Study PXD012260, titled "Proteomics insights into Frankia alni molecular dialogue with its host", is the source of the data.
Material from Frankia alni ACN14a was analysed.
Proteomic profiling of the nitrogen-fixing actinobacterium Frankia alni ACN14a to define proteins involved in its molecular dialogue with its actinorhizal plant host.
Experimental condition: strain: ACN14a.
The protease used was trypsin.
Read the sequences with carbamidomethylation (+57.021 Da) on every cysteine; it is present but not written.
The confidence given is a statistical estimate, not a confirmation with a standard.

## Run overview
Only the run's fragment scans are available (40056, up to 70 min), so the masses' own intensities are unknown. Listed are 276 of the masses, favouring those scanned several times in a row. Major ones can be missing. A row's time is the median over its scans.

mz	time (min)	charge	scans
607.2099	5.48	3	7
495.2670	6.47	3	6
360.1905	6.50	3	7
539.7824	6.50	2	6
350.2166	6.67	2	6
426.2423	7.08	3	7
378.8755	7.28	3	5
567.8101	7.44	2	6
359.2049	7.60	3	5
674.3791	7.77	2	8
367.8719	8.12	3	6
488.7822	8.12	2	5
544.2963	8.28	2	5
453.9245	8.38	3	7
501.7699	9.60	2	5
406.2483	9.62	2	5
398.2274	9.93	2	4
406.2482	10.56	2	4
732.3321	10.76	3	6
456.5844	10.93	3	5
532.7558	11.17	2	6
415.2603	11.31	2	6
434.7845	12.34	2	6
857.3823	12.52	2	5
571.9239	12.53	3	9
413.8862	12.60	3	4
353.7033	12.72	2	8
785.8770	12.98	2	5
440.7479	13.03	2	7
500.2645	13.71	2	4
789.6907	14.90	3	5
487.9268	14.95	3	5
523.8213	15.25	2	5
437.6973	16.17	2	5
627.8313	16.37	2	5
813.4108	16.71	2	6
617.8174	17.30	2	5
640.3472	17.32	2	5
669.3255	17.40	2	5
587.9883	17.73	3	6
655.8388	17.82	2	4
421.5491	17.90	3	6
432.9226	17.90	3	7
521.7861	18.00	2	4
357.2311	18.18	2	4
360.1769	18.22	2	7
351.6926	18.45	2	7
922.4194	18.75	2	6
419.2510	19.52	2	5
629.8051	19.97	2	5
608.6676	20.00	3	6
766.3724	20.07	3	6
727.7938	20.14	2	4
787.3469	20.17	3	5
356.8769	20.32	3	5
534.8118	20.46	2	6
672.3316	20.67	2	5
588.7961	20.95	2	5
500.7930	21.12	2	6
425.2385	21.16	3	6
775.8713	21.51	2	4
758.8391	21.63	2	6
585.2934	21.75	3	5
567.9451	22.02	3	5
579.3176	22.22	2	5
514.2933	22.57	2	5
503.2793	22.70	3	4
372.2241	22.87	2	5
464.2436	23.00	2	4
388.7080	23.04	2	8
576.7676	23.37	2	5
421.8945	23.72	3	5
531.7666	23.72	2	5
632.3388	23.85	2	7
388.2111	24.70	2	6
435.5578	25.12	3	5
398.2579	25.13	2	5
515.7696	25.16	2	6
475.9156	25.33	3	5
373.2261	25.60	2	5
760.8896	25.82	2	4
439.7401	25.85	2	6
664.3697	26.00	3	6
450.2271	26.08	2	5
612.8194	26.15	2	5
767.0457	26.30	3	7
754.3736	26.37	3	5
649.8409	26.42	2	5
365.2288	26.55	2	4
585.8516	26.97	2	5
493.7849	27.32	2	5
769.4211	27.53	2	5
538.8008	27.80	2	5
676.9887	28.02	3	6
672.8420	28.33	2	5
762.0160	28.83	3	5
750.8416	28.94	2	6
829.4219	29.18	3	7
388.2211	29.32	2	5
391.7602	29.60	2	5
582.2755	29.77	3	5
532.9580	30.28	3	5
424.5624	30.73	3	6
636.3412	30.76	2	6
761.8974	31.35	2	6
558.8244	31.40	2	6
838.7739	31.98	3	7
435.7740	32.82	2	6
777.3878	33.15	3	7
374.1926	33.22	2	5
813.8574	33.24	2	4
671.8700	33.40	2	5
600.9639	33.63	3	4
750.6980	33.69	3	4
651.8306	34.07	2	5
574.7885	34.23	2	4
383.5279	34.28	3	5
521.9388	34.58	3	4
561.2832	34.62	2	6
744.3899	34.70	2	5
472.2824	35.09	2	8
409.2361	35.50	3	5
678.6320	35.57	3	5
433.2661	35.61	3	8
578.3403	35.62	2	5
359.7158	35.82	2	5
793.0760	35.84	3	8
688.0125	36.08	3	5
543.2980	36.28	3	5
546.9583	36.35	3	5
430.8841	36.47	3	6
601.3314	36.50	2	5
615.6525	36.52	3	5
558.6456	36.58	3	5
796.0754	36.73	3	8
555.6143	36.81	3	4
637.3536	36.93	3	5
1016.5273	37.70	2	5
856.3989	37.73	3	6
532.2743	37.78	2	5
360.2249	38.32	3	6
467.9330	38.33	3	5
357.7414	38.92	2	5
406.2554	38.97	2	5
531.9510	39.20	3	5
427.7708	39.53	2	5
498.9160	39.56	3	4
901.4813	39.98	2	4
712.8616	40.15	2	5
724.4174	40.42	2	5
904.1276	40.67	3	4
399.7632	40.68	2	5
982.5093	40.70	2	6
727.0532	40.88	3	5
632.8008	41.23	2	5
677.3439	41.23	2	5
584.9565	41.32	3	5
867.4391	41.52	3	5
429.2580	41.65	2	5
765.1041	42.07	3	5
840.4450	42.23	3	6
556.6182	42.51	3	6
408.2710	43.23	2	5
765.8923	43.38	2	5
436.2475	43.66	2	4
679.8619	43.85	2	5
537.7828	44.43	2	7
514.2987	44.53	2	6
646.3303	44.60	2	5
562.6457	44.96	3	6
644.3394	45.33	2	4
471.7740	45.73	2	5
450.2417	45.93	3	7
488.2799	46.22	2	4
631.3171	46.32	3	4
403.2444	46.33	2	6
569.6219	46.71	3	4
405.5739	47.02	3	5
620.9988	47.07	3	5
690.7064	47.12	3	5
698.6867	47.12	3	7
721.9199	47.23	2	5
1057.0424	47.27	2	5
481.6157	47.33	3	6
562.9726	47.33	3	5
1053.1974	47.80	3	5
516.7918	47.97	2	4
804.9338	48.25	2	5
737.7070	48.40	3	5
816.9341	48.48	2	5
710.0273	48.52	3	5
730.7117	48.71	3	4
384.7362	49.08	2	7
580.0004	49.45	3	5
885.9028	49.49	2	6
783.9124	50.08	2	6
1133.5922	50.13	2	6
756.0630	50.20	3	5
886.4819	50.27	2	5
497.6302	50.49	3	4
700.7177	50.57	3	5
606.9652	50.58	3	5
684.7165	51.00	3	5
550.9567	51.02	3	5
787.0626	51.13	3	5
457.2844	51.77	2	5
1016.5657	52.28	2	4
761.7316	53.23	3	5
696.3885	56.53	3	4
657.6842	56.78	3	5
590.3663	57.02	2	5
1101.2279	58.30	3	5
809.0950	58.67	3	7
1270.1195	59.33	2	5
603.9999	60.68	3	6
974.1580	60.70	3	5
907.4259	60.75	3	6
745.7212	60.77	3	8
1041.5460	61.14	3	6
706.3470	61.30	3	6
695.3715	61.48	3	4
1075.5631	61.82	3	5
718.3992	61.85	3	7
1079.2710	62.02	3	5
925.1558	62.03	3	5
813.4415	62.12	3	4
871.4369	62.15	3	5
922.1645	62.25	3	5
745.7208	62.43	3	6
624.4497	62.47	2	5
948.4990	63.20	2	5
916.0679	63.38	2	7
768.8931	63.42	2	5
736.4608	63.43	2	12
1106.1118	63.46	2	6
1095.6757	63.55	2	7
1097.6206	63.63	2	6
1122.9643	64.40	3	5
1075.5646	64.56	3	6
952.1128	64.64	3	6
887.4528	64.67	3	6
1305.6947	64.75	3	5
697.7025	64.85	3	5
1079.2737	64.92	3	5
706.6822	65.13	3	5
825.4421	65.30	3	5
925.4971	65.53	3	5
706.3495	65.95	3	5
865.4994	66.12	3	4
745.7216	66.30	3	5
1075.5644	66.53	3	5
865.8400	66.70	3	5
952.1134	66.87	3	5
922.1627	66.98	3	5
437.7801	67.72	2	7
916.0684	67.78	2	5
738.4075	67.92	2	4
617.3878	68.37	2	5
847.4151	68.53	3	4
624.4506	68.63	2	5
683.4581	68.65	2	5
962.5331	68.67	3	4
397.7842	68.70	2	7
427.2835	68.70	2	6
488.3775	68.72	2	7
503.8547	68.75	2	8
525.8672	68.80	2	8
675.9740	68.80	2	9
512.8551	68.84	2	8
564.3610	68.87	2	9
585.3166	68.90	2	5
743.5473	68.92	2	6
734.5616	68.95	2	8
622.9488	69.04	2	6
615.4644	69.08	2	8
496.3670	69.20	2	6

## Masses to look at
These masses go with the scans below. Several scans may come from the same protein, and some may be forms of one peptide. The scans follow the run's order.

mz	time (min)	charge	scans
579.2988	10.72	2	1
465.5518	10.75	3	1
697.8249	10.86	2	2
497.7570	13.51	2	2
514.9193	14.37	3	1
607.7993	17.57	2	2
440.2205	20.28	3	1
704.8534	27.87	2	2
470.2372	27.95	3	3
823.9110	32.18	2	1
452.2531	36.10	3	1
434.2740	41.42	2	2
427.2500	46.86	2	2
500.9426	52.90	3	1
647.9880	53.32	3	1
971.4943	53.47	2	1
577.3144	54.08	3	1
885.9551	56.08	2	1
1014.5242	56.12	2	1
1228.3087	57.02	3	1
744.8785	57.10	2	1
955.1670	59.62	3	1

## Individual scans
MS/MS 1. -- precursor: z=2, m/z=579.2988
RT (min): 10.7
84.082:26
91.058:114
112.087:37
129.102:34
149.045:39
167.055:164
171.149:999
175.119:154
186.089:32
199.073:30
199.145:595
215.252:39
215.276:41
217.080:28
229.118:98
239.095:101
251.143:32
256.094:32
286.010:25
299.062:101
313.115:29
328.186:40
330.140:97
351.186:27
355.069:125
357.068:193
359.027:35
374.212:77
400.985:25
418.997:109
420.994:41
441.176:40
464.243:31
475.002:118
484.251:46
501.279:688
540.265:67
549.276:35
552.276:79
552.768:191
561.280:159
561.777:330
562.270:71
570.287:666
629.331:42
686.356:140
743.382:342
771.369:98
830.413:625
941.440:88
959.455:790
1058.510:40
Labelled peaks:
* 175.119 = y1
* 501.279 = y5
* 629.331 = y6
* 686.356 = y7
* 743.382 = y8
* 830.413 = y9
* 959.455 = y10
* 199.145 = b2
* 328.186 = b3
* 484.251 = y5-NH3
* 941.440 = y10-H2O
* 171.149 = a2
* 186.089 = internal GQ
* 199.073 = internal ES-H2O
* 217.080 = internal ES
* 229.118 = internal VE
* 330.140 = internal SGGQ
* 112.087 = immonium R-NH3
Call: VVESGGQPASAR
ID confidence: 90%
Close rivals: none close

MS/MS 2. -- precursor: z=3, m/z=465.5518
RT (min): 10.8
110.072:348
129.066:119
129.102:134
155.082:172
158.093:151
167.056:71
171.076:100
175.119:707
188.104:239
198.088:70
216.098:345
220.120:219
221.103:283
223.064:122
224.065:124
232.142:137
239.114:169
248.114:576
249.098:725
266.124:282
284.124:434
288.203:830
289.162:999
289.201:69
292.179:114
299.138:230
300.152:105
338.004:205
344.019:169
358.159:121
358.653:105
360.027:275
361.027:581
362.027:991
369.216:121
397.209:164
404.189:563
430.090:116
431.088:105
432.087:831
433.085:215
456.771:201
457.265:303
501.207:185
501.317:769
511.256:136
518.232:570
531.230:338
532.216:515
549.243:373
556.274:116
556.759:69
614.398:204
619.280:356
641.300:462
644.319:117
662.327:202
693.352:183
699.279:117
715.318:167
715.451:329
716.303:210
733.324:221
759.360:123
Labelled peaks:
* 175.119 = y1
* 232.142 = y2
* 289.162 = y3
* 404.189 = y4
* 518.232 = y5
* 619.280 = y6
* 733.324 = y7
* 266.124 = b2
* 549.243 = b5
* 662.327 = b6
* 158.093 = y1-NH3
* 501.207 = y5-NH3
* 715.318 = y7-H2O
* 716.303 = y7-NH3
* 358.159 = y7-H2O²⁺
* 358.653 = y7-NH3²⁺
* 248.114 = b2-H2O
* 249.098 = b2-NH3
* 531.230 = b5-H2O
* 532.216 = b5-NH3
* 644.319 = b6-H2O
* 155.082 = internal PG
* 188.104 = internal NT-CO
* 198.088 = internal NT-H2O
* 216.098 = internal NT
* 284.124 = internal PGE
* 397.209 = internal PGEI
* 511.256 = internal PGEIN
* 110.072 = immonium H
Call: QHPGEINTNDGGR
ID confidence: 99%
Close rivals: none close

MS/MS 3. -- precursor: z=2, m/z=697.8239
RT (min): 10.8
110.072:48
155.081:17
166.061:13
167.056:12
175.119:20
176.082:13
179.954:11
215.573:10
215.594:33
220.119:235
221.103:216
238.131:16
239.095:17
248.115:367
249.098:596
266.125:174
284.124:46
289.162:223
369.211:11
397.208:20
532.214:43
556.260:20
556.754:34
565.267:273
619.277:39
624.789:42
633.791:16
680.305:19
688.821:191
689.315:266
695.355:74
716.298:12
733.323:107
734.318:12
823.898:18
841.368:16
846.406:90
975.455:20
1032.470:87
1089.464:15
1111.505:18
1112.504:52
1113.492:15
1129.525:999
The same neutral mass as scan 2, at another charge and at about the same time. Shared peaks include that scan's b2, y1, y3, y6 and y7.
Labelled peaks:
* 175.119 = y1
* 289.162 = y3
* 619.277 = y6
* 733.323 = y7
* 846.406 = y8
* 975.455 = y9
* 1032.470 = y10
* 1129.525 = y11
* 565.267 = y11²⁺
* 633.791 = y12²⁺
* 266.125 = b2
* 716.298 = y7-NH3
* 1111.505 = y11-H2O
* 1112.504 = y11-NH3
* 556.260 = y11-H2O²⁺
* 556.754 = y11-NH3²⁺
* 624.789 = y12-H2O²⁺
* 248.115 = b2-H2O
* 249.098 = b2-NH3
* 532.214 = b5-NH3
* 1089.464 = b10-NH3
* 238.131 = a2
* 688.821 = precursor-H2O²⁺
* 689.315 = precursor-NH3²⁺
* 155.081 = internal PG
* 284.124 = internal PGE
* 397.208 = internal PGEI
* 110.072 = immonium H
Call: QHPGEINTNDGGR
ID confidence: 99%
Close rivals: none close

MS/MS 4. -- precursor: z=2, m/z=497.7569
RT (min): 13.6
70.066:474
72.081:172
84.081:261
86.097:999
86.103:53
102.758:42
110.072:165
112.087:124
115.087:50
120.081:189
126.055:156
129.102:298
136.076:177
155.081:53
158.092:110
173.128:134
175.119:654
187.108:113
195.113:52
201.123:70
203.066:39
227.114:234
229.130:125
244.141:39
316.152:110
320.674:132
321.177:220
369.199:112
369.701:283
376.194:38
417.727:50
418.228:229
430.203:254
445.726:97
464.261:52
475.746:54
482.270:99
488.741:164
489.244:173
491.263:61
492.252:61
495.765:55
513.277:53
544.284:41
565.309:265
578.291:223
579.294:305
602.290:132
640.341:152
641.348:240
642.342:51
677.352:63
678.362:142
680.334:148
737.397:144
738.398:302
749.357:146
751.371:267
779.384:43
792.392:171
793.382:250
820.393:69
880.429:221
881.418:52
Labelled peaks:
* 175.119 = y1
* 464.261 = y4
* 565.309 = y5
* 680.334 = y6
* 751.371 = y7
* 376.194 = y7²⁺
* 244.141 = b2
* 430.203 = b4
* 602.290 = b6
* 749.357 = b7
* 820.393 = b8
* 158.092 = y1-NH3
* 229.130 = y2-NH3
* 445.726 = y8-NH3²⁺
* 227.114 = b2-NH3
* 489.244 = precursor-NH3²⁺
* 112.087 = immonium R-NH3
* 120.081 = immonium F
Call: SRADTAFAR
ID confidence: 99%
Close rivals: none close

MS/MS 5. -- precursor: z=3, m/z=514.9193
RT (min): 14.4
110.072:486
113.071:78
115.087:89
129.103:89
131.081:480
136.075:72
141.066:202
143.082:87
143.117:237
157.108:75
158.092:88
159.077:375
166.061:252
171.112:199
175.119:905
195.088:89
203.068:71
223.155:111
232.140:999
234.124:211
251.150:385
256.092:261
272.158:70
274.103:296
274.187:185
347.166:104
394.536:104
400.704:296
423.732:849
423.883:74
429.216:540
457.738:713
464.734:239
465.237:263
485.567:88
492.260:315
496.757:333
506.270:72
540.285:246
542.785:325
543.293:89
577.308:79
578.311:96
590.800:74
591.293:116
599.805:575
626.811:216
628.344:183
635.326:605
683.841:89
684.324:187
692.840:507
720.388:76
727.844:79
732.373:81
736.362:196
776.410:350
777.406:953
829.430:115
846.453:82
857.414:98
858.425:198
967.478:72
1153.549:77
Labelled peaks:
* 175.119 = y1
* 232.140 = y2
* 347.166 = y3
* 846.453 = y7
* 423.732 = y7²⁺
* 492.260 = y8²⁺
* 542.785 = y9²⁺
* 599.805 = y10²⁺
* 635.326 = y11²⁺
* 423.883 = y11³⁺
* 692.840 = y12²⁺
* 736.362 = y13²⁺
* 159.077 = b2
* 274.103 = b3
* 157.108 = y1-H2O
* 158.092 = y1-NH3
* 732.373 = y6-NH3
* 829.430 = y7-NH3
* 590.800 = y10-H2O²⁺
* 591.293 = y10-NH3²⁺
* 626.811 = y11-NH3²⁺
* 683.841 = y12-H2O²⁺
* 684.324 = y12-NH3²⁺
* 727.844 = y13-NH3²⁺
* 141.066 = b2-H2O
* 256.092 = b3-H2O
* 131.081 = a2
* 203.068 = internal SD
* 110.072 = immonium H
Call: ASDANTHPFVRDGR
ID confidence: 99%
Close rivals: none close

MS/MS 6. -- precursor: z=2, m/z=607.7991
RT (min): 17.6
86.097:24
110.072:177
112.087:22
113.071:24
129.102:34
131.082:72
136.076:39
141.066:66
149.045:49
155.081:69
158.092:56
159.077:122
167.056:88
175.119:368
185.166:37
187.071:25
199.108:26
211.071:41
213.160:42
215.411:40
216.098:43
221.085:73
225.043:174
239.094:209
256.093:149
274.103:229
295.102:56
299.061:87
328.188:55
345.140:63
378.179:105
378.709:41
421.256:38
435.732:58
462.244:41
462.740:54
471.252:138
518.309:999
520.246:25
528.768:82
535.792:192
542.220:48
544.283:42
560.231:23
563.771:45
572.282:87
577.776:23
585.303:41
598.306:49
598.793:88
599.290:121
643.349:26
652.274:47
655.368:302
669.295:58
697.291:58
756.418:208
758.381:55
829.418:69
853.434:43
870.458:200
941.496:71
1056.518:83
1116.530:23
Relative to scan 5, the neutral mass is about 328.15 Da lighter. Recurring here: scan 5's b2, b3 and y1. Moved by the same mass, divided by the ion's charge: that scan's y7 to 518.309 (y4 here), y8²⁺ to 328.188 (y5²⁺ here), y9²⁺ to 378.709 (y6²⁺ here), y10²⁺ to 435.732 (y7²⁺ here), y11²⁺ to 471.252 (y8²⁺ here).
Labelled peaks:
* 175.119 = y1
* 421.256 = y3
* 518.309 = y4
* 655.368 = y5
* 328.188 = y5²⁺
* 756.418 = y6
* 378.709 = y6²⁺
* 870.458 = y7
* 435.732 = y7²⁺
* 941.496 = y8
* 471.252 = y8²⁺
* 1056.518 = y9
* 528.768 = y9²⁺
* 572.282 = y10²⁺
* 159.077 = b2
* 274.103 = b3
* 345.140 = b4
* 560.231 = b6
* 697.291 = b7
* 158.092 = y1-NH3
* 853.434 = y7-NH3
* 462.244 = y8-H2O²⁺
* 462.740 = y8-NH3²⁺
* 520.246 = y9-NH3²⁺
* 563.771 = y10-NH3²⁺
* 141.066 = b2-H2O
* 256.093 = b3-H2O
* 542.220 = b6-H2O
* 131.082 = a2
* 669.295 = a7
* 598.793 = precursor-H2O²⁺
* 599.290 = precursor-NH3²⁺
* 187.071 = internal DA
* 216.098 = internal NT
* 110.072 = immonium H
* 112.087 = immonium R-NH3
Call: ASDANTHPFVR
ID confidence: 99%
Close rivals: none close

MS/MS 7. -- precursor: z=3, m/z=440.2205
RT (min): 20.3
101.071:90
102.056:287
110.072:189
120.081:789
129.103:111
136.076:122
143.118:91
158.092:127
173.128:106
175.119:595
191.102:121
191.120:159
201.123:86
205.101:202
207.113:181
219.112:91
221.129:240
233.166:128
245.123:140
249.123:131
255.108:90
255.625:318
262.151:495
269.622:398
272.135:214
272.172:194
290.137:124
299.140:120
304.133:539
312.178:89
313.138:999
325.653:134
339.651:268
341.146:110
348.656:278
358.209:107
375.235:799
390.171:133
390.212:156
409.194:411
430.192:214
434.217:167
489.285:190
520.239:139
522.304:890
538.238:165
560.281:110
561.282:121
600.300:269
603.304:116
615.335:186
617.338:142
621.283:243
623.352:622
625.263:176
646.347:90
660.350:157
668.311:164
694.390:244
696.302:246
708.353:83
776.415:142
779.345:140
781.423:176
Labelled peaks:
* 175.119 = y1
* 262.151 = y2
* 375.235 = y3
* 522.304 = y4
* 623.352 = y5
* 312.178 = y5²⁺
* 694.390 = y6
* 781.423 = y7
* 272.135 = b2
* 409.194 = b3
* 205.101 = b3²⁺
* 538.238 = b4
* 269.622 = b4²⁺
* 313.138 = b5²⁺
* 696.302 = b6
* 348.656 = b6²⁺
* 158.092 = y1-NH3
* 245.123 = y2-NH3
* 358.209 = y3-NH3
* 255.108 = b2-NH3
* 304.133 = b5-H2O²⁺
* 339.651 = b6-H2O²⁺
* 779.345 = b7-H2O
* 390.171 = b7-H2O²⁺
* 668.311 = a6
* 434.217 = precursor-H2O³⁺
* 173.128 = internal LS-CO
* 201.123 = internal LS
* 221.129 = internal TF-CO
* 249.123 = internal TF
* 102.056 = immonium E
* 110.072 = immonium H
* 120.081 = immonium F
Call: DRHESATFLSR
ID confidence: 99%
Close rivals: none close

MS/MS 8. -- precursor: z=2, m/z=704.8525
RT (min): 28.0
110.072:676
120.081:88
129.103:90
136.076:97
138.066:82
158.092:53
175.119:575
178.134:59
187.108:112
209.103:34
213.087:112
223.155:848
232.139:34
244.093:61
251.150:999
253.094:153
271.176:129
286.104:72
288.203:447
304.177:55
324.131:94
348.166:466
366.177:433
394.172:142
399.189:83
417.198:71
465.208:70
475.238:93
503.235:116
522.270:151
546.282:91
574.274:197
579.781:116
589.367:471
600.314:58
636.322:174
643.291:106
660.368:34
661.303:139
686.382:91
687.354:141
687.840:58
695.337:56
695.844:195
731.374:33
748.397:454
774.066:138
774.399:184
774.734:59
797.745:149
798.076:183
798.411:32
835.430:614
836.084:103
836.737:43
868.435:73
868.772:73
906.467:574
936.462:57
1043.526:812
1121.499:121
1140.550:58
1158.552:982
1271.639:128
Labelled peaks:
* 175.119 = y1
* 288.203 = y2
* 748.397 = y6
* 835.430 = y7
* 906.467 = y8
* 1043.526 = y9
* 522.270 = y9²⁺
* 1158.552 = y10
* 579.781 = y10²⁺
* 1271.639 = y11
* 636.322 = y11²⁺
* 251.150 = b2
* 366.177 = b3
* 503.235 = b4
* 574.274 = b5
* 661.303 = b6
* 1121.499 = b10
* 158.092 = y1-NH3
* 271.176 = y2-NH3
* 731.374 = y6-NH3
* 1140.550 = y10-H2O
* 348.166 = b3-H2O
* 643.291 = b6-H2O
* 223.155 = a2
* 475.238 = a4
* 546.282 = a5
* 695.844 = precursor-H2O²⁺
* 209.103 = internal HA
* 253.094 = internal DH
* 324.131 = internal DHA
* 110.072 = immonium H
* 120.081 = immonium F
Call: HLDHASPFSEIR
ID confidence: 99%
Close rivals: none close

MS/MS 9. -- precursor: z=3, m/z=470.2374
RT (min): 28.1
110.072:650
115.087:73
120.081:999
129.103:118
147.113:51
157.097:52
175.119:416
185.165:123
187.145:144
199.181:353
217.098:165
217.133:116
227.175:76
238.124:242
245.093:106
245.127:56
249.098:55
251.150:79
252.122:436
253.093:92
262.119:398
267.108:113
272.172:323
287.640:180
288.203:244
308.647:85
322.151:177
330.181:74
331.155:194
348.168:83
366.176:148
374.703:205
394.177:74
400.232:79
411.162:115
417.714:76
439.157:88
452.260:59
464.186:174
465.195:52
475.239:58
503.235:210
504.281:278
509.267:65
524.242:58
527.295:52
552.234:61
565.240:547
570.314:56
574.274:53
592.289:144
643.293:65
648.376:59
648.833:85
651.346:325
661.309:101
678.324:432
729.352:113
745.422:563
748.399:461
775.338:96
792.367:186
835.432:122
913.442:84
Same neutral mass as scan 8, in a different charge state and at about the same time. The peaks in common include scan 8's b3, b4, b5, b6, y1, y2, y6 and y7.
Labelled peaks:
* 175.119 = y1
* 288.203 = y2
* 504.281 = y4
* 651.346 = y5
* 748.399 = y6
* 374.703 = y6²⁺
* 835.432 = y7
* 251.150 = b2
* 366.176 = b3
* 503.235 = b4
* 252.122 = b4²⁺
* 574.274 = b5
* 287.640 = b5²⁺
* 661.309 = b6
* 331.155 = b6²⁺
* 348.168 = b3-H2O
* 643.293 = b6-H2O
* 322.151 = b6-H2O²⁺
* 475.239 = a4
* 217.133 = internal PF-CO
* 245.127 = internal PF
* 253.093 = internal DH
* 411.162 = internal DHAS
* 110.072 = immonium H
* 120.081 = immonium F
Call: HLDHASPFSEIR
ID confidence: 99%
Close rivals: none close

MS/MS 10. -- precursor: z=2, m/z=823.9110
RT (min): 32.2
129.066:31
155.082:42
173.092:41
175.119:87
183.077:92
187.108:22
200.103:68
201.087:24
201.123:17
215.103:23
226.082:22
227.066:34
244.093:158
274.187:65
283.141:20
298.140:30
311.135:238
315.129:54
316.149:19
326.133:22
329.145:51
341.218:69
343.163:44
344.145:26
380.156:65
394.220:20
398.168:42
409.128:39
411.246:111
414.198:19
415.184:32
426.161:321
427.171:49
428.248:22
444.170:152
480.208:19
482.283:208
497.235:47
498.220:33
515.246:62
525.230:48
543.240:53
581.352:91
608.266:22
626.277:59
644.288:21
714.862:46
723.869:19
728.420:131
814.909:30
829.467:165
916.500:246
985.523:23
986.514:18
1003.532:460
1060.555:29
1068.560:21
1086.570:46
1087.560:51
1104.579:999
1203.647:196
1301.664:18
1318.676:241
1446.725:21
Labelled peaks:
* 175.119 = y1
* 274.187 = y2
* 411.246 = y3
* 482.283 = y4
* 581.352 = y5
* 728.420 = y6
* 829.467 = y7
* 916.500 = y8
* 1003.532 = y9
* 1104.579 = y10
* 1203.647 = y11
* 1318.676 = y12
* 1446.725 = y13
* 723.869 = y13²⁺
* 201.087 = b2
* 329.145 = b3
* 444.170 = b4
* 543.240 = b5
* 644.288 = b6
* 394.220 = y3-NH3
* 985.523 = y9-H2O
* 986.514 = y9-NH3
* 1086.570 = y10-H2O
* 1087.560 = y10-NH3
* 714.862 = y13-H2O²⁺
* 183.077 = b2-H2O
* 311.135 = b3-H2O
* 426.161 = b4-H2O
* 525.230 = b5-H2O
* 626.277 = b6-H2O
* 173.092 = a2
* 515.246 = a5
* 814.909 = precursor-H2O²⁺
* 187.108 = internal DV-CO
* 200.103 = internal AQ
* 201.123 = internal VT
* 215.103 = internal DV
* 244.093 = internal QD
* 298.140 = internal DVT-H2O
* 315.129 = internal AQD
* 316.149 = internal DVT
* 343.163 = internal QDV
* 414.198 = internal AQDV
Call: EAQDVTSSTFVAHVR
ID confidence: 99%
Close rivals: none close

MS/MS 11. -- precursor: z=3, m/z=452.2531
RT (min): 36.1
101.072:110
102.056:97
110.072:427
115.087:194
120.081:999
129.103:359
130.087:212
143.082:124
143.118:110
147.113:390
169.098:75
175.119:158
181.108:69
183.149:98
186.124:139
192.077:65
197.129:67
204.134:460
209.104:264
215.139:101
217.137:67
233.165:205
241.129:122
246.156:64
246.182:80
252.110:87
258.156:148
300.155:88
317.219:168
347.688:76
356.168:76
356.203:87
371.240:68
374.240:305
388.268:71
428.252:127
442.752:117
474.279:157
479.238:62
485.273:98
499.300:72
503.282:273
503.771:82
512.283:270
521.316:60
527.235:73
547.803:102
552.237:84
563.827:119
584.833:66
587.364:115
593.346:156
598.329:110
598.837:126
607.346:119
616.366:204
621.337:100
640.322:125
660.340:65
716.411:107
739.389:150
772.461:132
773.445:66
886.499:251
Labelled peaks:
* 147.113 = y1
* 204.134 = y2
* 317.219 = y3
* 374.240 = y4
* 503.282 = y5
* 616.366 = y6
* 772.461 = y8
* 886.499 = y9
* 512.283 = y10²⁺
* 547.803 = y11²⁺
* 621.337 = y12²⁺
* 640.322 = b6
* 739.389 = b7
* 129.103 = y1-H2O
* 130.087 = y1-NH3
* 186.124 = y2-H2O
* 485.273 = y5-H2O
* 503.771 = y10-NH3²⁺
* 233.165 = a2
* 181.108 = internal AH-CO
* 209.104 = internal AH
* 252.110 = internal HN
* 300.155 = internal IEG
* 102.056 = immonium E
* 110.072 = immonium H
* 120.081 = immonium F
Call: IFAHNGVIEGLGK
ID confidence: 99%
Close rivals: none close

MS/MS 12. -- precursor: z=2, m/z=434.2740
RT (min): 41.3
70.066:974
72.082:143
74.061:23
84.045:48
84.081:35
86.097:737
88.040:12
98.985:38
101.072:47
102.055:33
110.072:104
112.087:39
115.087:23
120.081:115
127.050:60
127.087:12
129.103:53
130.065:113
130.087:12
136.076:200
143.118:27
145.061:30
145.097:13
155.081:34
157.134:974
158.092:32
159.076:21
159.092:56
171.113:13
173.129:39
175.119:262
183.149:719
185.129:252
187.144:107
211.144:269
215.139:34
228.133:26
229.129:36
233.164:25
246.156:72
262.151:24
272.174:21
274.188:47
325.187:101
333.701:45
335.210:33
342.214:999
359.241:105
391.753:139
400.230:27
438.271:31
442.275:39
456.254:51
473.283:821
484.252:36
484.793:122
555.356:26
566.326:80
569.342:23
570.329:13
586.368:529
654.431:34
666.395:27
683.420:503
Labelled peaks:
* 175.119 = y1
* 246.156 = y2
* 359.241 = y3
* 473.283 = y4
* 586.368 = y5
* 683.420 = y6
* 342.214 = y6²⁺
* 185.129 = b2
* 158.092 = y1-NH3
* 229.129 = y2-NH3
* 456.254 = y4-NH3
* 569.342 = y5-NH3
* 666.395 = y6-NH3
* 333.701 = y6-NH3²⁺
* 157.134 = a2
* 183.149 = internal LP-CO
* 211.144 = internal LP
* 228.133 = internal LN
* 325.187 = internal PLN
* 438.271 = internal LPLN
* 70.066 = immonium P
* 86.097 = immonium L/I
* 112.087 = immonium R-NH3
Call: ALPLNLAR
ID confidence: 99%
Close rivals: none close

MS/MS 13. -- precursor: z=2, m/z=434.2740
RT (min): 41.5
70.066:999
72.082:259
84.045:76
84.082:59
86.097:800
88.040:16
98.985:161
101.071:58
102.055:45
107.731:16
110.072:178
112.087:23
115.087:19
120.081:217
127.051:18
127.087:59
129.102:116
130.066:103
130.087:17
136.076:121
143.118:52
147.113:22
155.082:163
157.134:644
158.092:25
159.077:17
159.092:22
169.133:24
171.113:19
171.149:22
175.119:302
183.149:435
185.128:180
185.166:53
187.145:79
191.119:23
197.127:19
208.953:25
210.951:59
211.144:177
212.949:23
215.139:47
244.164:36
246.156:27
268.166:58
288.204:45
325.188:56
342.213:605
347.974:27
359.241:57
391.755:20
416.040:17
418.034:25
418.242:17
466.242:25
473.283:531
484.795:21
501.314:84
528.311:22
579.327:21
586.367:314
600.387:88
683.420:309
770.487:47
Same precursor as scan 12 and at about the same time. Recurring here: that scan's b2, y1, y2, y3, y4, y5, y6 and y6²⁺.
Labelled peaks:
* 175.119 = y1
* 246.156 = y2
* 359.241 = y3
* 473.283 = y4
* 586.367 = y5
* 683.420 = y6
* 342.213 = y6²⁺
* 185.128 = b2
* 158.092 = y1-NH3
* 157.134 = a2
* 183.149 = internal LP-CO
* 211.144 = internal LP
* 325.188 = internal PLN
* 70.066 = immonium P
* 86.097 = immonium L/I
* 112.087 = immonium R-NH3
Call: ALPLNLAR
ID confidence: 99%
Close rivals: none close

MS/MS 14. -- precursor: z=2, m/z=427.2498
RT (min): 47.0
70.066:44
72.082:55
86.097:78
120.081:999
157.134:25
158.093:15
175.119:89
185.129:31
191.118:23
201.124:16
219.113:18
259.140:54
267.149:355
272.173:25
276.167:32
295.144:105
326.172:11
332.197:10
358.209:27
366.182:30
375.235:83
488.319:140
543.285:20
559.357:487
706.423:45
Labelled peaks:
* 175.119 = y1
* 276.167 = y2
* 375.235 = y3
* 488.319 = y4
* 559.357 = y5
* 706.423 = y6
* 295.144 = b2
* 366.182 = b3
* 158.093 = y1-NH3
* 259.140 = y2-NH3
* 358.209 = y3-NH3
* 267.149 = a2
* 157.134 = internal AL-CO
* 185.129 = internal AL
* 191.118 = internal FA-CO
* 201.124 = internal VT
* 219.113 = internal FA
* 332.197 = internal FAL
* 72.082 = immonium V
* 86.097 = immonium L/I
* 120.081 = immonium F
Call: FFALVTR
ID confidence: 99%
Close rivals: none close

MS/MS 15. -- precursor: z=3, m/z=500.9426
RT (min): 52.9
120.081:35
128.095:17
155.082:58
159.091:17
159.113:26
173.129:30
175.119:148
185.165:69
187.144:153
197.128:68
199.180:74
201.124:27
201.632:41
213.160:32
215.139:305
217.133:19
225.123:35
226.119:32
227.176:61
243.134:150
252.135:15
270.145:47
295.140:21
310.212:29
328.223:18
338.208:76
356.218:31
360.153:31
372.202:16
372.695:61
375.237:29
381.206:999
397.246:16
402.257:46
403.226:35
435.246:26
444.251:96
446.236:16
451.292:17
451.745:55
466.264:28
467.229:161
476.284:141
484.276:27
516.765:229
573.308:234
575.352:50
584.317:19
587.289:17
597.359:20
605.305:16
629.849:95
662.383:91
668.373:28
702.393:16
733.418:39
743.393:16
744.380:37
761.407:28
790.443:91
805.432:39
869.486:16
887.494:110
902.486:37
Labelled peaks:
* 175.119 = y1
* 402.257 = y3
* 201.632 = y3²⁺
* 761.407 = y6
* 381.206 = y6²⁺
* 467.229 = y8²⁺
* 516.765 = y9²⁺
* 573.308 = y10²⁺
* 629.849 = y11²⁺
* 243.134 = b2
* 356.218 = b3
* 743.393 = y6-H2O
* 744.380 = y6-NH3
* 372.202 = y6-H2O²⁺
* 372.695 = y6-NH3²⁺
* 225.123 = b2-H2O
* 338.208 = b3-H2O
* 451.292 = b4-H2O
* 215.139 = a2
* 328.223 = a3
* 185.165 = internal LV-CO
* 199.180 = internal LI-CO
* 213.160 = internal LV
* 227.176 = internal LI
* 360.153 = internal DPF
* 120.081 = immonium F
Call: ELILVGDPFDARR
ID confidence: 99%
Close rivals: none close
Looks chimeric with: TLLSSIPGASVTSIR, charge 3, m/z 501.29; its peaks: y3 375.237, y4 476.284, y5 575.352, y6 662.383, y7 733.418, y8 790.443, y9 887.494

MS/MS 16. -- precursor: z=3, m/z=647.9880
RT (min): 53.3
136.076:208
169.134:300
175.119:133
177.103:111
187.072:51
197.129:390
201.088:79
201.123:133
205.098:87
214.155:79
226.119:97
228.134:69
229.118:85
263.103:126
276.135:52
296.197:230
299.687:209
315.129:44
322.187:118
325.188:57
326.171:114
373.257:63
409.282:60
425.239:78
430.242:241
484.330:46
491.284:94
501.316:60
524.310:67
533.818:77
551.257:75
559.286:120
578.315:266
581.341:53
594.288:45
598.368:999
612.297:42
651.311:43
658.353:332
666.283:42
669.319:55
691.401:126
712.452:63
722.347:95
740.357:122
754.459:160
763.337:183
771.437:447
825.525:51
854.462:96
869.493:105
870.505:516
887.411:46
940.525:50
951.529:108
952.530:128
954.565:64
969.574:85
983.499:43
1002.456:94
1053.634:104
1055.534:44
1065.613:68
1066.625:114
Labelled peaks:
* 175.119 = y1
* 373.257 = y3
* 501.316 = y4
* 598.368 = y5
* 299.687 = y5²⁺
* 754.459 = y7
* 869.493 = y8
* 940.525 = y9
* 612.297 = b7
* 669.319 = b8
* 740.357 = b9
* 1002.456 = b11
* 581.341 = y5-NH3
* 594.288 = b7-H2O
* 651.311 = b8-H2O
* 722.347 = b9-H2O
* 228.134 = internal GLG
* 276.135 = internal GAF
* 325.188 = internal VPQ
Call: TPDGAGLGAFDADGVPQVVR
ID confidence: 90%
Close rivals: none close

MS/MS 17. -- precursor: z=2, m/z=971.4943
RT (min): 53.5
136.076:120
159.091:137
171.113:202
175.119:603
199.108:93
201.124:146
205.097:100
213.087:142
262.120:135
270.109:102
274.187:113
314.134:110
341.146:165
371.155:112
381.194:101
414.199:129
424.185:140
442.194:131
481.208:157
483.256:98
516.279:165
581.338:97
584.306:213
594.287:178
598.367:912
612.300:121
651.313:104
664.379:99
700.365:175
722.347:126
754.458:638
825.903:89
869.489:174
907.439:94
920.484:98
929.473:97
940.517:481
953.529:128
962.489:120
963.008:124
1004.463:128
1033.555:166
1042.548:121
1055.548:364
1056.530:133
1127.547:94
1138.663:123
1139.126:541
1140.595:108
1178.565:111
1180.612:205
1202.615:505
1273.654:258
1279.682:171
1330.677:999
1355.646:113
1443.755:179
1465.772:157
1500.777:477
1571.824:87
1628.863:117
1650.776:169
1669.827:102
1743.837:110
Same neutral mass as scan 16, in a different charge state and at about the same time. The peaks in common include scan 16's b7, y1, y5, y7, y8 and y9.
Labelled peaks:
* 175.119 = y1
* 274.187 = y2
* 598.367 = y5
* 754.458 = y7
* 869.489 = y8
* 940.517 = y9
* 1055.548 = y10
* 1202.615 = y11
* 1273.654 = y12
* 1330.677 = y13
* 1443.755 = y14
* 1500.777 = y15
* 1571.824 = y16
* 199.108 = b2
* 314.134 = b3
* 371.155 = b4
* 442.194 = b5
* 612.300 = b7
* 581.338 = y5-NH3
* 424.185 = b5-H2O
* 481.208 = b6-H2O
* 594.287 = b7-H2O
* 651.313 = b8-H2O
* 722.347 = b9-H2O
* 1650.776 = b18-H2O
* 171.113 = a2
* 414.199 = a5
* 584.306 = a7
* 962.489 = precursor-H2O²⁺
* 213.087 = internal PD
* 270.109 = internal PDG
* 341.146 = internal PDGA
Call: TPDGAGLGAFDADGVPQVVR
ID confidence: 90%
Close rivals: none close

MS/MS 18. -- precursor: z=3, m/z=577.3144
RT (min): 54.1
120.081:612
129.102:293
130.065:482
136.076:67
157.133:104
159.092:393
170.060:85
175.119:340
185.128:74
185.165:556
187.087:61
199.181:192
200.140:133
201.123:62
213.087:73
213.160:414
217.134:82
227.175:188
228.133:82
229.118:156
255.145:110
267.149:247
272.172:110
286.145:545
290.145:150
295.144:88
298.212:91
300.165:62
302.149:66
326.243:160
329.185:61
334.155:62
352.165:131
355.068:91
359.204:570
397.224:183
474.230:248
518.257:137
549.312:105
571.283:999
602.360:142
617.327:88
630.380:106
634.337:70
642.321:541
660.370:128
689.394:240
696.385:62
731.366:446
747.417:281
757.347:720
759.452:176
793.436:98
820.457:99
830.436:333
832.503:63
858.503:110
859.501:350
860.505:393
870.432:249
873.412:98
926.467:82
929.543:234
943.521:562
Labelled peaks:
* 175.119 = y1
* 272.172 = y2
* 359.204 = y3
* 474.230 = y4
* 571.283 = y5
* 286.145 = y5²⁺
* 642.321 = y6
* 757.347 = y7
* 870.432 = y8
* 747.417 = b6
* 860.505 = b7
* 255.145 = y2-NH3
* 832.503 = a7
* 199.181 = internal LL-CO
* 200.140 = internal KA
* 201.123 = internal LD-CO
* 213.087 = internal PD
* 227.175 = internal LL
* 229.118 = internal LD
* 334.155 = internal FW
* 120.081 = immonium F
* 159.092 = immonium W
Call: IKATFWLLDAPDSPR
ID confidence: 99%
Close rivals: none close

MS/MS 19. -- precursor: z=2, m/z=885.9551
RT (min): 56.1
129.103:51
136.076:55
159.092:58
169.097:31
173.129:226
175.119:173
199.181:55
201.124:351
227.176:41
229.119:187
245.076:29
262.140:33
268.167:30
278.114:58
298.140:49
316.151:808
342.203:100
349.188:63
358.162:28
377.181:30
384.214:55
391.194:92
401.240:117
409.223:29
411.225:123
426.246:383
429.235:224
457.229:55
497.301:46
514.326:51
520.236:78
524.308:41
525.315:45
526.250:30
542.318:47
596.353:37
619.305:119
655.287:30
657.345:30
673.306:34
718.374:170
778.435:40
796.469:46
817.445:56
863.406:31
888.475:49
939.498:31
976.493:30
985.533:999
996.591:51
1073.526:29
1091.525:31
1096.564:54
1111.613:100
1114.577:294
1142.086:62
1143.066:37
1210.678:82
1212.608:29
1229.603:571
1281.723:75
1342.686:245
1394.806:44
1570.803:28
Labelled peaks:
* 175.119 = y1
* 391.194 = y3
* 520.236 = y4
* 619.305 = y5
* 718.374 = y6
* 817.445 = y7
* 888.475 = y8
* 985.533 = y9
* 1114.577 = y10
* 1229.603 = y11
* 1342.686 = y12
* 1570.803 = y14
* 201.124 = b2
* 316.151 = b3
* 429.235 = b4
* 542.318 = b5
* 657.345 = b6
* 1096.564 = y10-H2O
* 298.140 = b3-H2O
* 411.225 = b4-H2O
* 524.308 = b5-H2O
* 173.129 = a2
* 401.240 = a4
* 514.326 = a5
* 169.097 = internal PA
* 199.181 = internal LL-CO
* 227.176 = internal LL
* 229.119 = internal LD
* 245.076 = internal DE
* 268.167 = internal PAV
* 342.203 = internal LDL
* 358.162 = internal LDE
* 457.229 = internal DLLD
Call: SLDLLDEPAVVVESER
ID confidence: 90%
Close rivals: none close

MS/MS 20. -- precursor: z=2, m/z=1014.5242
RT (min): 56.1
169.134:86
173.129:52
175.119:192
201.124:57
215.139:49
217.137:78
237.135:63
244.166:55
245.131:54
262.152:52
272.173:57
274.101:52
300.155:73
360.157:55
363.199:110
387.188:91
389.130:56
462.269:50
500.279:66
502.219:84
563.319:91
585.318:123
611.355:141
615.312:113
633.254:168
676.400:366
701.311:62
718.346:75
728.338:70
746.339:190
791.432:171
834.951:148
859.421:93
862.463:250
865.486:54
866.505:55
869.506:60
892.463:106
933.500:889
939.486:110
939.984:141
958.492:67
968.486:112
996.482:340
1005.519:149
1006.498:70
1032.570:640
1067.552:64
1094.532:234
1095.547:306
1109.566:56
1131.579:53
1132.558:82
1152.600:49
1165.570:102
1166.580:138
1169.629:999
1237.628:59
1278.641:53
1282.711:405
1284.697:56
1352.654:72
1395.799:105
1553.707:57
Labelled peaks:
* 175.119 = y1
* 262.152 = y2
* 363.199 = y3
* 462.269 = y4
* 563.319 = y5
* 676.400 = y6
* 791.432 = y7
* 862.463 = y8
* 933.500 = y9
* 1032.570 = y10
* 1169.629 = y11
* 585.318 = y11²⁺
* 1282.711 = y12
* 1395.799 = y13
* 834.951 = y16²⁺
* 892.463 = y17²⁺
* 245.131 = b2
* 360.157 = b3
* 633.254 = b6
* 746.339 = b7
* 859.421 = b8
* 996.482 = b9
* 1095.547 = b10
* 1166.580 = b11
* 1237.628 = b12
* 1352.654 = b13
* 1152.600 = y11-NH3
* 217.137 = a2
* 718.346 = a7
* 968.486 = a9
* 1067.552 = a10
* 1005.519 = precursor-H2O²⁺
* 173.129 = internal TV-CO
* 201.124 = internal TV
* 215.139 = internal LT
* 237.135 = internal HV
* 300.155 = internal GEL
* 387.188 = internal SGEL
* 389.130 = internal DSGE
Call: LMDSGELLHVAADLTVTSR
ID confidence: 99%
Close rivals: none close

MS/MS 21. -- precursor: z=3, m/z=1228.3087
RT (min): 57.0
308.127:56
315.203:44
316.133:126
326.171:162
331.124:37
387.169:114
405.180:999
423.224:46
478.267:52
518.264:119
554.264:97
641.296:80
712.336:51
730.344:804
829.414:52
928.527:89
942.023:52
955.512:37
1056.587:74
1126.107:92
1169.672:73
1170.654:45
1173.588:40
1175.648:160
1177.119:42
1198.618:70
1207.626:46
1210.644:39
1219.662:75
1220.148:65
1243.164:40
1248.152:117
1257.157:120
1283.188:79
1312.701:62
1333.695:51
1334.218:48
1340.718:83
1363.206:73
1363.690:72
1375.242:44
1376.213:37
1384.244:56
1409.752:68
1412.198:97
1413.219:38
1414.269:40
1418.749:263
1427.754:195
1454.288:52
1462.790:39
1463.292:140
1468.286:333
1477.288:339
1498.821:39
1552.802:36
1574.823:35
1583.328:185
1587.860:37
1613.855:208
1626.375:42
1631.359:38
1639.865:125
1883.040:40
Labelled peaks:
* 308.127 = y3
* 405.180 = y4
* 518.264 = y5
* 730.344 = y7
* 829.414 = y8
* 928.527 = b9
* 1056.587 = b10
* 1169.672 = b11
* 1498.821 = b14
* 1613.855 = b15
* 1883.040 = b17
* 942.023 = b17²⁺
* 1126.107 = b21²⁺
* 1175.648 = b22²⁺
* 1283.188 = b24²⁺
* 1384.244 = b26²⁺
* 1427.754 = b27²⁺
* 1477.288 = b28²⁺
* 1583.328 = b30²⁺
* 1639.865 = b31²⁺
* 387.169 = y4-H2O
* 712.336 = y7-H2O
* 1210.644 = b23-NH3²⁺
* 1375.242 = b26-H2O²⁺
* 1418.749 = b27-H2O²⁺
* 1468.286 = b28-H2O²⁺
* 1574.823 = b30-NH3²⁺
* 1631.359 = b31-NH3²⁺
* 316.133 = internal PMS
* 326.171 = internal PDL
* 423.224 = internal PDLP
* 554.264 = internal PDLPM
* 641.296 = internal PDLPMS
Call: IVLDGPPVHQLSLEDLRPEAAVSQTTSVPDLPMSA
ID confidence: 90%
Close rivals: none close

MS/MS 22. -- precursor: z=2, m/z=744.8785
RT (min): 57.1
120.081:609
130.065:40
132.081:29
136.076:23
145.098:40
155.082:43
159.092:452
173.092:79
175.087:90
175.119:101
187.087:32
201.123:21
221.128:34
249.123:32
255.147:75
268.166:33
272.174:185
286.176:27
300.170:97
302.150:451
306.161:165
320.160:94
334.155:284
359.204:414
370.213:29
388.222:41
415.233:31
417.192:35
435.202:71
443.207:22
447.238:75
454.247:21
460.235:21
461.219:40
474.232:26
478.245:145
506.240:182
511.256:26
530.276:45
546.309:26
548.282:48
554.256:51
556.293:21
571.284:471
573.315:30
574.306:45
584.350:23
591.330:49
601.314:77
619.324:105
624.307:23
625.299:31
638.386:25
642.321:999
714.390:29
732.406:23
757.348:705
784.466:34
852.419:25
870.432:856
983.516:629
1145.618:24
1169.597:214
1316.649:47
Against scan 18, this peptide measures about 241.18 Da lighter. Shared peaks include scan 18's y1, y2, y3, y4, y5, y6, y7 and y8. Shifted by that mass: that scan's b6 to 506.240 (b4 here), b7 to 619.324 (b5 here).
Labelled peaks:
* 175.119 = y1
* 272.174 = y2
* 359.204 = y3
* 474.232 = y4
* 571.284 = y5
* 642.321 = y6
* 757.348 = y7
* 870.432 = y8
* 983.516 = y9
* 1169.597 = y10
* 173.092 = b2
* 320.160 = b3
* 506.240 = b4
* 619.324 = b5
* 732.406 = b6
* 255.147 = y2-NH3
* 554.256 = y5-NH3
* 624.307 = y6-H2O
* 625.299 = y6-NH3
* 852.419 = y8-H2O
* 155.082 = b2-H2O
* 302.150 = b3-H2O
* 601.314 = b5-H2O
* 145.098 = a2
* 478.245 = a4
* 591.330 = a5
* 221.128 = internal TF-CO
* 249.123 = internal TF
* 300.170 = internal WL
* 306.161 = internal FW-CO
* 334.155 = internal FW
* 417.192 = internal TFW-H2O
* 435.202 = internal TFW
* 447.238 = internal FWL
* 120.081 = immonium F
* 159.092 = immonium W
Call: ATFWLLDAPDSPR
ID confidence: 99%
Close rivals: none close

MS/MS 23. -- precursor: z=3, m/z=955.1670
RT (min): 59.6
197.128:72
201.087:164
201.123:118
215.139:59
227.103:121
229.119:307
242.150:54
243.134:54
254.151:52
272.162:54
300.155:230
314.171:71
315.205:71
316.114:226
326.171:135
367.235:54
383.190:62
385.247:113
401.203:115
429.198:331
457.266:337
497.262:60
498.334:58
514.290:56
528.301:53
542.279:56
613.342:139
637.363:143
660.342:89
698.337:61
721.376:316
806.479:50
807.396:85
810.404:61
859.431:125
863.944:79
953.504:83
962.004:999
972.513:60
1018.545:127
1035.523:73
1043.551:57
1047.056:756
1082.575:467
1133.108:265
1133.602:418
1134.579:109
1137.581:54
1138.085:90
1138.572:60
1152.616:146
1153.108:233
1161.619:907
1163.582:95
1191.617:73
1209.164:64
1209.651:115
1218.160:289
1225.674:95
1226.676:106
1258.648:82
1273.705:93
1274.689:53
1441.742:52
Labelled peaks:
* 1225.674 = y10
* 613.342 = y10²⁺
* 1441.742 = y12
* 721.376 = y12²⁺
* 807.396 = y14²⁺
* 863.944 = y15²⁺
* 962.004 = y17²⁺
* 1018.545 = y18²⁺
* 1047.056 = y19²⁺
* 1082.575 = y20²⁺
* 1133.108 = y21²⁺
* 1161.619 = y22²⁺
* 1218.160 = y23²⁺
* 229.119 = b2
* 300.155 = b3
* 429.198 = b4
* 542.279 = b5
* 1152.616 = y22-H2O²⁺
* 1153.108 = y22-NH3²⁺
* 1209.651 = y23-NH3²⁺
* 810.404 = b9-H2O
* 201.123 = a2
* 272.162 = a3
* 401.203 = a4
* 514.290 = a5
* 197.128 = internal PV
* 201.087 = internal AE
* 215.139 = internal EL-CO
* 242.150 = internal AGL
* 243.134 = internal EL
* 314.171 = internal AEL
* 316.114 = internal DAE
* 367.235 = internal GLPV
* 385.247 = internal ALVT
* 1133.602 = y21²⁺ isotope
* 1226.676 = y10 isotope
Call: LDAELGTAGLPVLGDTDSERFFALVTR
ID confidence: 99%
Close rivals: none close
Looks chimeric with: GRPTPVGTLTLLVDEGSQALAQQEIDR, charge 3, m/z 955.51; its peaks: y7 859.431, y8 972.513, y9 1043.551, y11 1258.648

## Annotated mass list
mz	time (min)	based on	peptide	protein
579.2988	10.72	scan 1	VVESGGQPASAR	rpoC
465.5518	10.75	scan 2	QHPGEINTNDGGR	VOC domain-containing protein (Q0RP18)
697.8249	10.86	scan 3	QHPGEINTNDGGR	VOC domain-containing protein (Q0RP18)
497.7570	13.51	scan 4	SRADTAFAR	Glutamine amidotransferase type-2 domain-containing protein (Q0RBD9)
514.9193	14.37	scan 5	ASDANTHPFVRDGR	Glutamine amidotransferase type-2 domain-containing protein (Q0RBD9)
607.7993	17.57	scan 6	ASDANTHPFVR	Glutamine amidotransferase type-2 domain-containing protein (Q0RBD9)
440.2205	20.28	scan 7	DRHESATFLSR	VOC domain-containing protein (Q0RP18)
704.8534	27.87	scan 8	HLDHASPFSEIR	Glutamine amidotransferase type-2 domain-containing protein (Q0RBD9)
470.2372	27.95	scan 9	HLDHASPFSEIR	Glutamine amidotransferase type-2 domain-containing protein (Q0RBD9)
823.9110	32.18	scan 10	EAQDVTSSTFVAHVR	Glutamine amidotransferase type-2 domain-containing protein (Q0RBD9)
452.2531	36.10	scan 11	IFAHNGVIEGLGK	Glutamine amidotransferase type-2 domain-containing protein (Q0RBD9)
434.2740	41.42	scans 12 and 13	ALPLNLAR	Enoyl CoA dehydratase/isomerase (Q0RN05)
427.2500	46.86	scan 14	FFALVTR	Glutamine amidotransferase type-2 domain-containing protein (Q0RBD9)
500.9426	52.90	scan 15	ELILVGDPFDARR	Enoyl CoA dehydratase/isomerase (Q0RN05)
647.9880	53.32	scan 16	TPDGAGLGAFDADGVPQVVR	Glutamine amidotransferase type-2 domain-containing protein (Q0RBD9)
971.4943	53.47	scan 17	TPDGAGLGAFDADGVPQVVR	Glutamine amidotransferase type-2 domain-containing protein (Q0RBD9)
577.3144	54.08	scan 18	IKATFWLLDAPDSPR	Glutamine amidotransferase type-2 domain-containing protein (Q0RBD9)
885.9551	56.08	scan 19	SLDLLDEPAVVVESER	Glutamine amidotransferase type-2 domain-containing protein (Q0RBD9)
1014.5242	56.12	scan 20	LMDSGELLHVAADLTVTSR	Glutamine amidotransferase type-2 domain-containing protein (Q0RBD9)
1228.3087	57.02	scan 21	IVLDGPPVHQLSLEDLRPEAAVSQTTSVPDLPMSA	Glutamine amidotransferase type-2 domain-containing protein (Q0RBD9)
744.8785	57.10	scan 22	ATFWLLDAPDSPR	Glutamine amidotransferase type-2 domain-containing protein (Q0RBD9)
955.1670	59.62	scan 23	LDAELGTAGLPVLGDTDSERFFALVTR	Glutamine amidotransferase type-2 domain-containing protein (Q0RBD9)

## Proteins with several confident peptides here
- Scans 2, 3 and 7: 2 peptides of VOC domain-containing protein (FRAAL2068, Q0RP18). These scans cover residues 14-24 and 92-104 of its 126 residues.
- Scans 4, 5, 6, 8, 9, 10, 11, 14, 16, 17, 18, 19, 20, 21, 22 and 23: 14 peptides of Glutamine amidotransferase type-2 domain-containing protein (FRAAL6624, Q0RBD9). These scans cover residues 14-28, 34-53, 58-81, 88-141, 205-216, 219-234 and 243-296 of its 296 residues.
- Scans 12, 13 and 15: 2 peptides of Enoyl CoA dehydratase/isomerase (FRAAL2442, Q0RN05). These scans cover residues 156-176 of its 265 residues.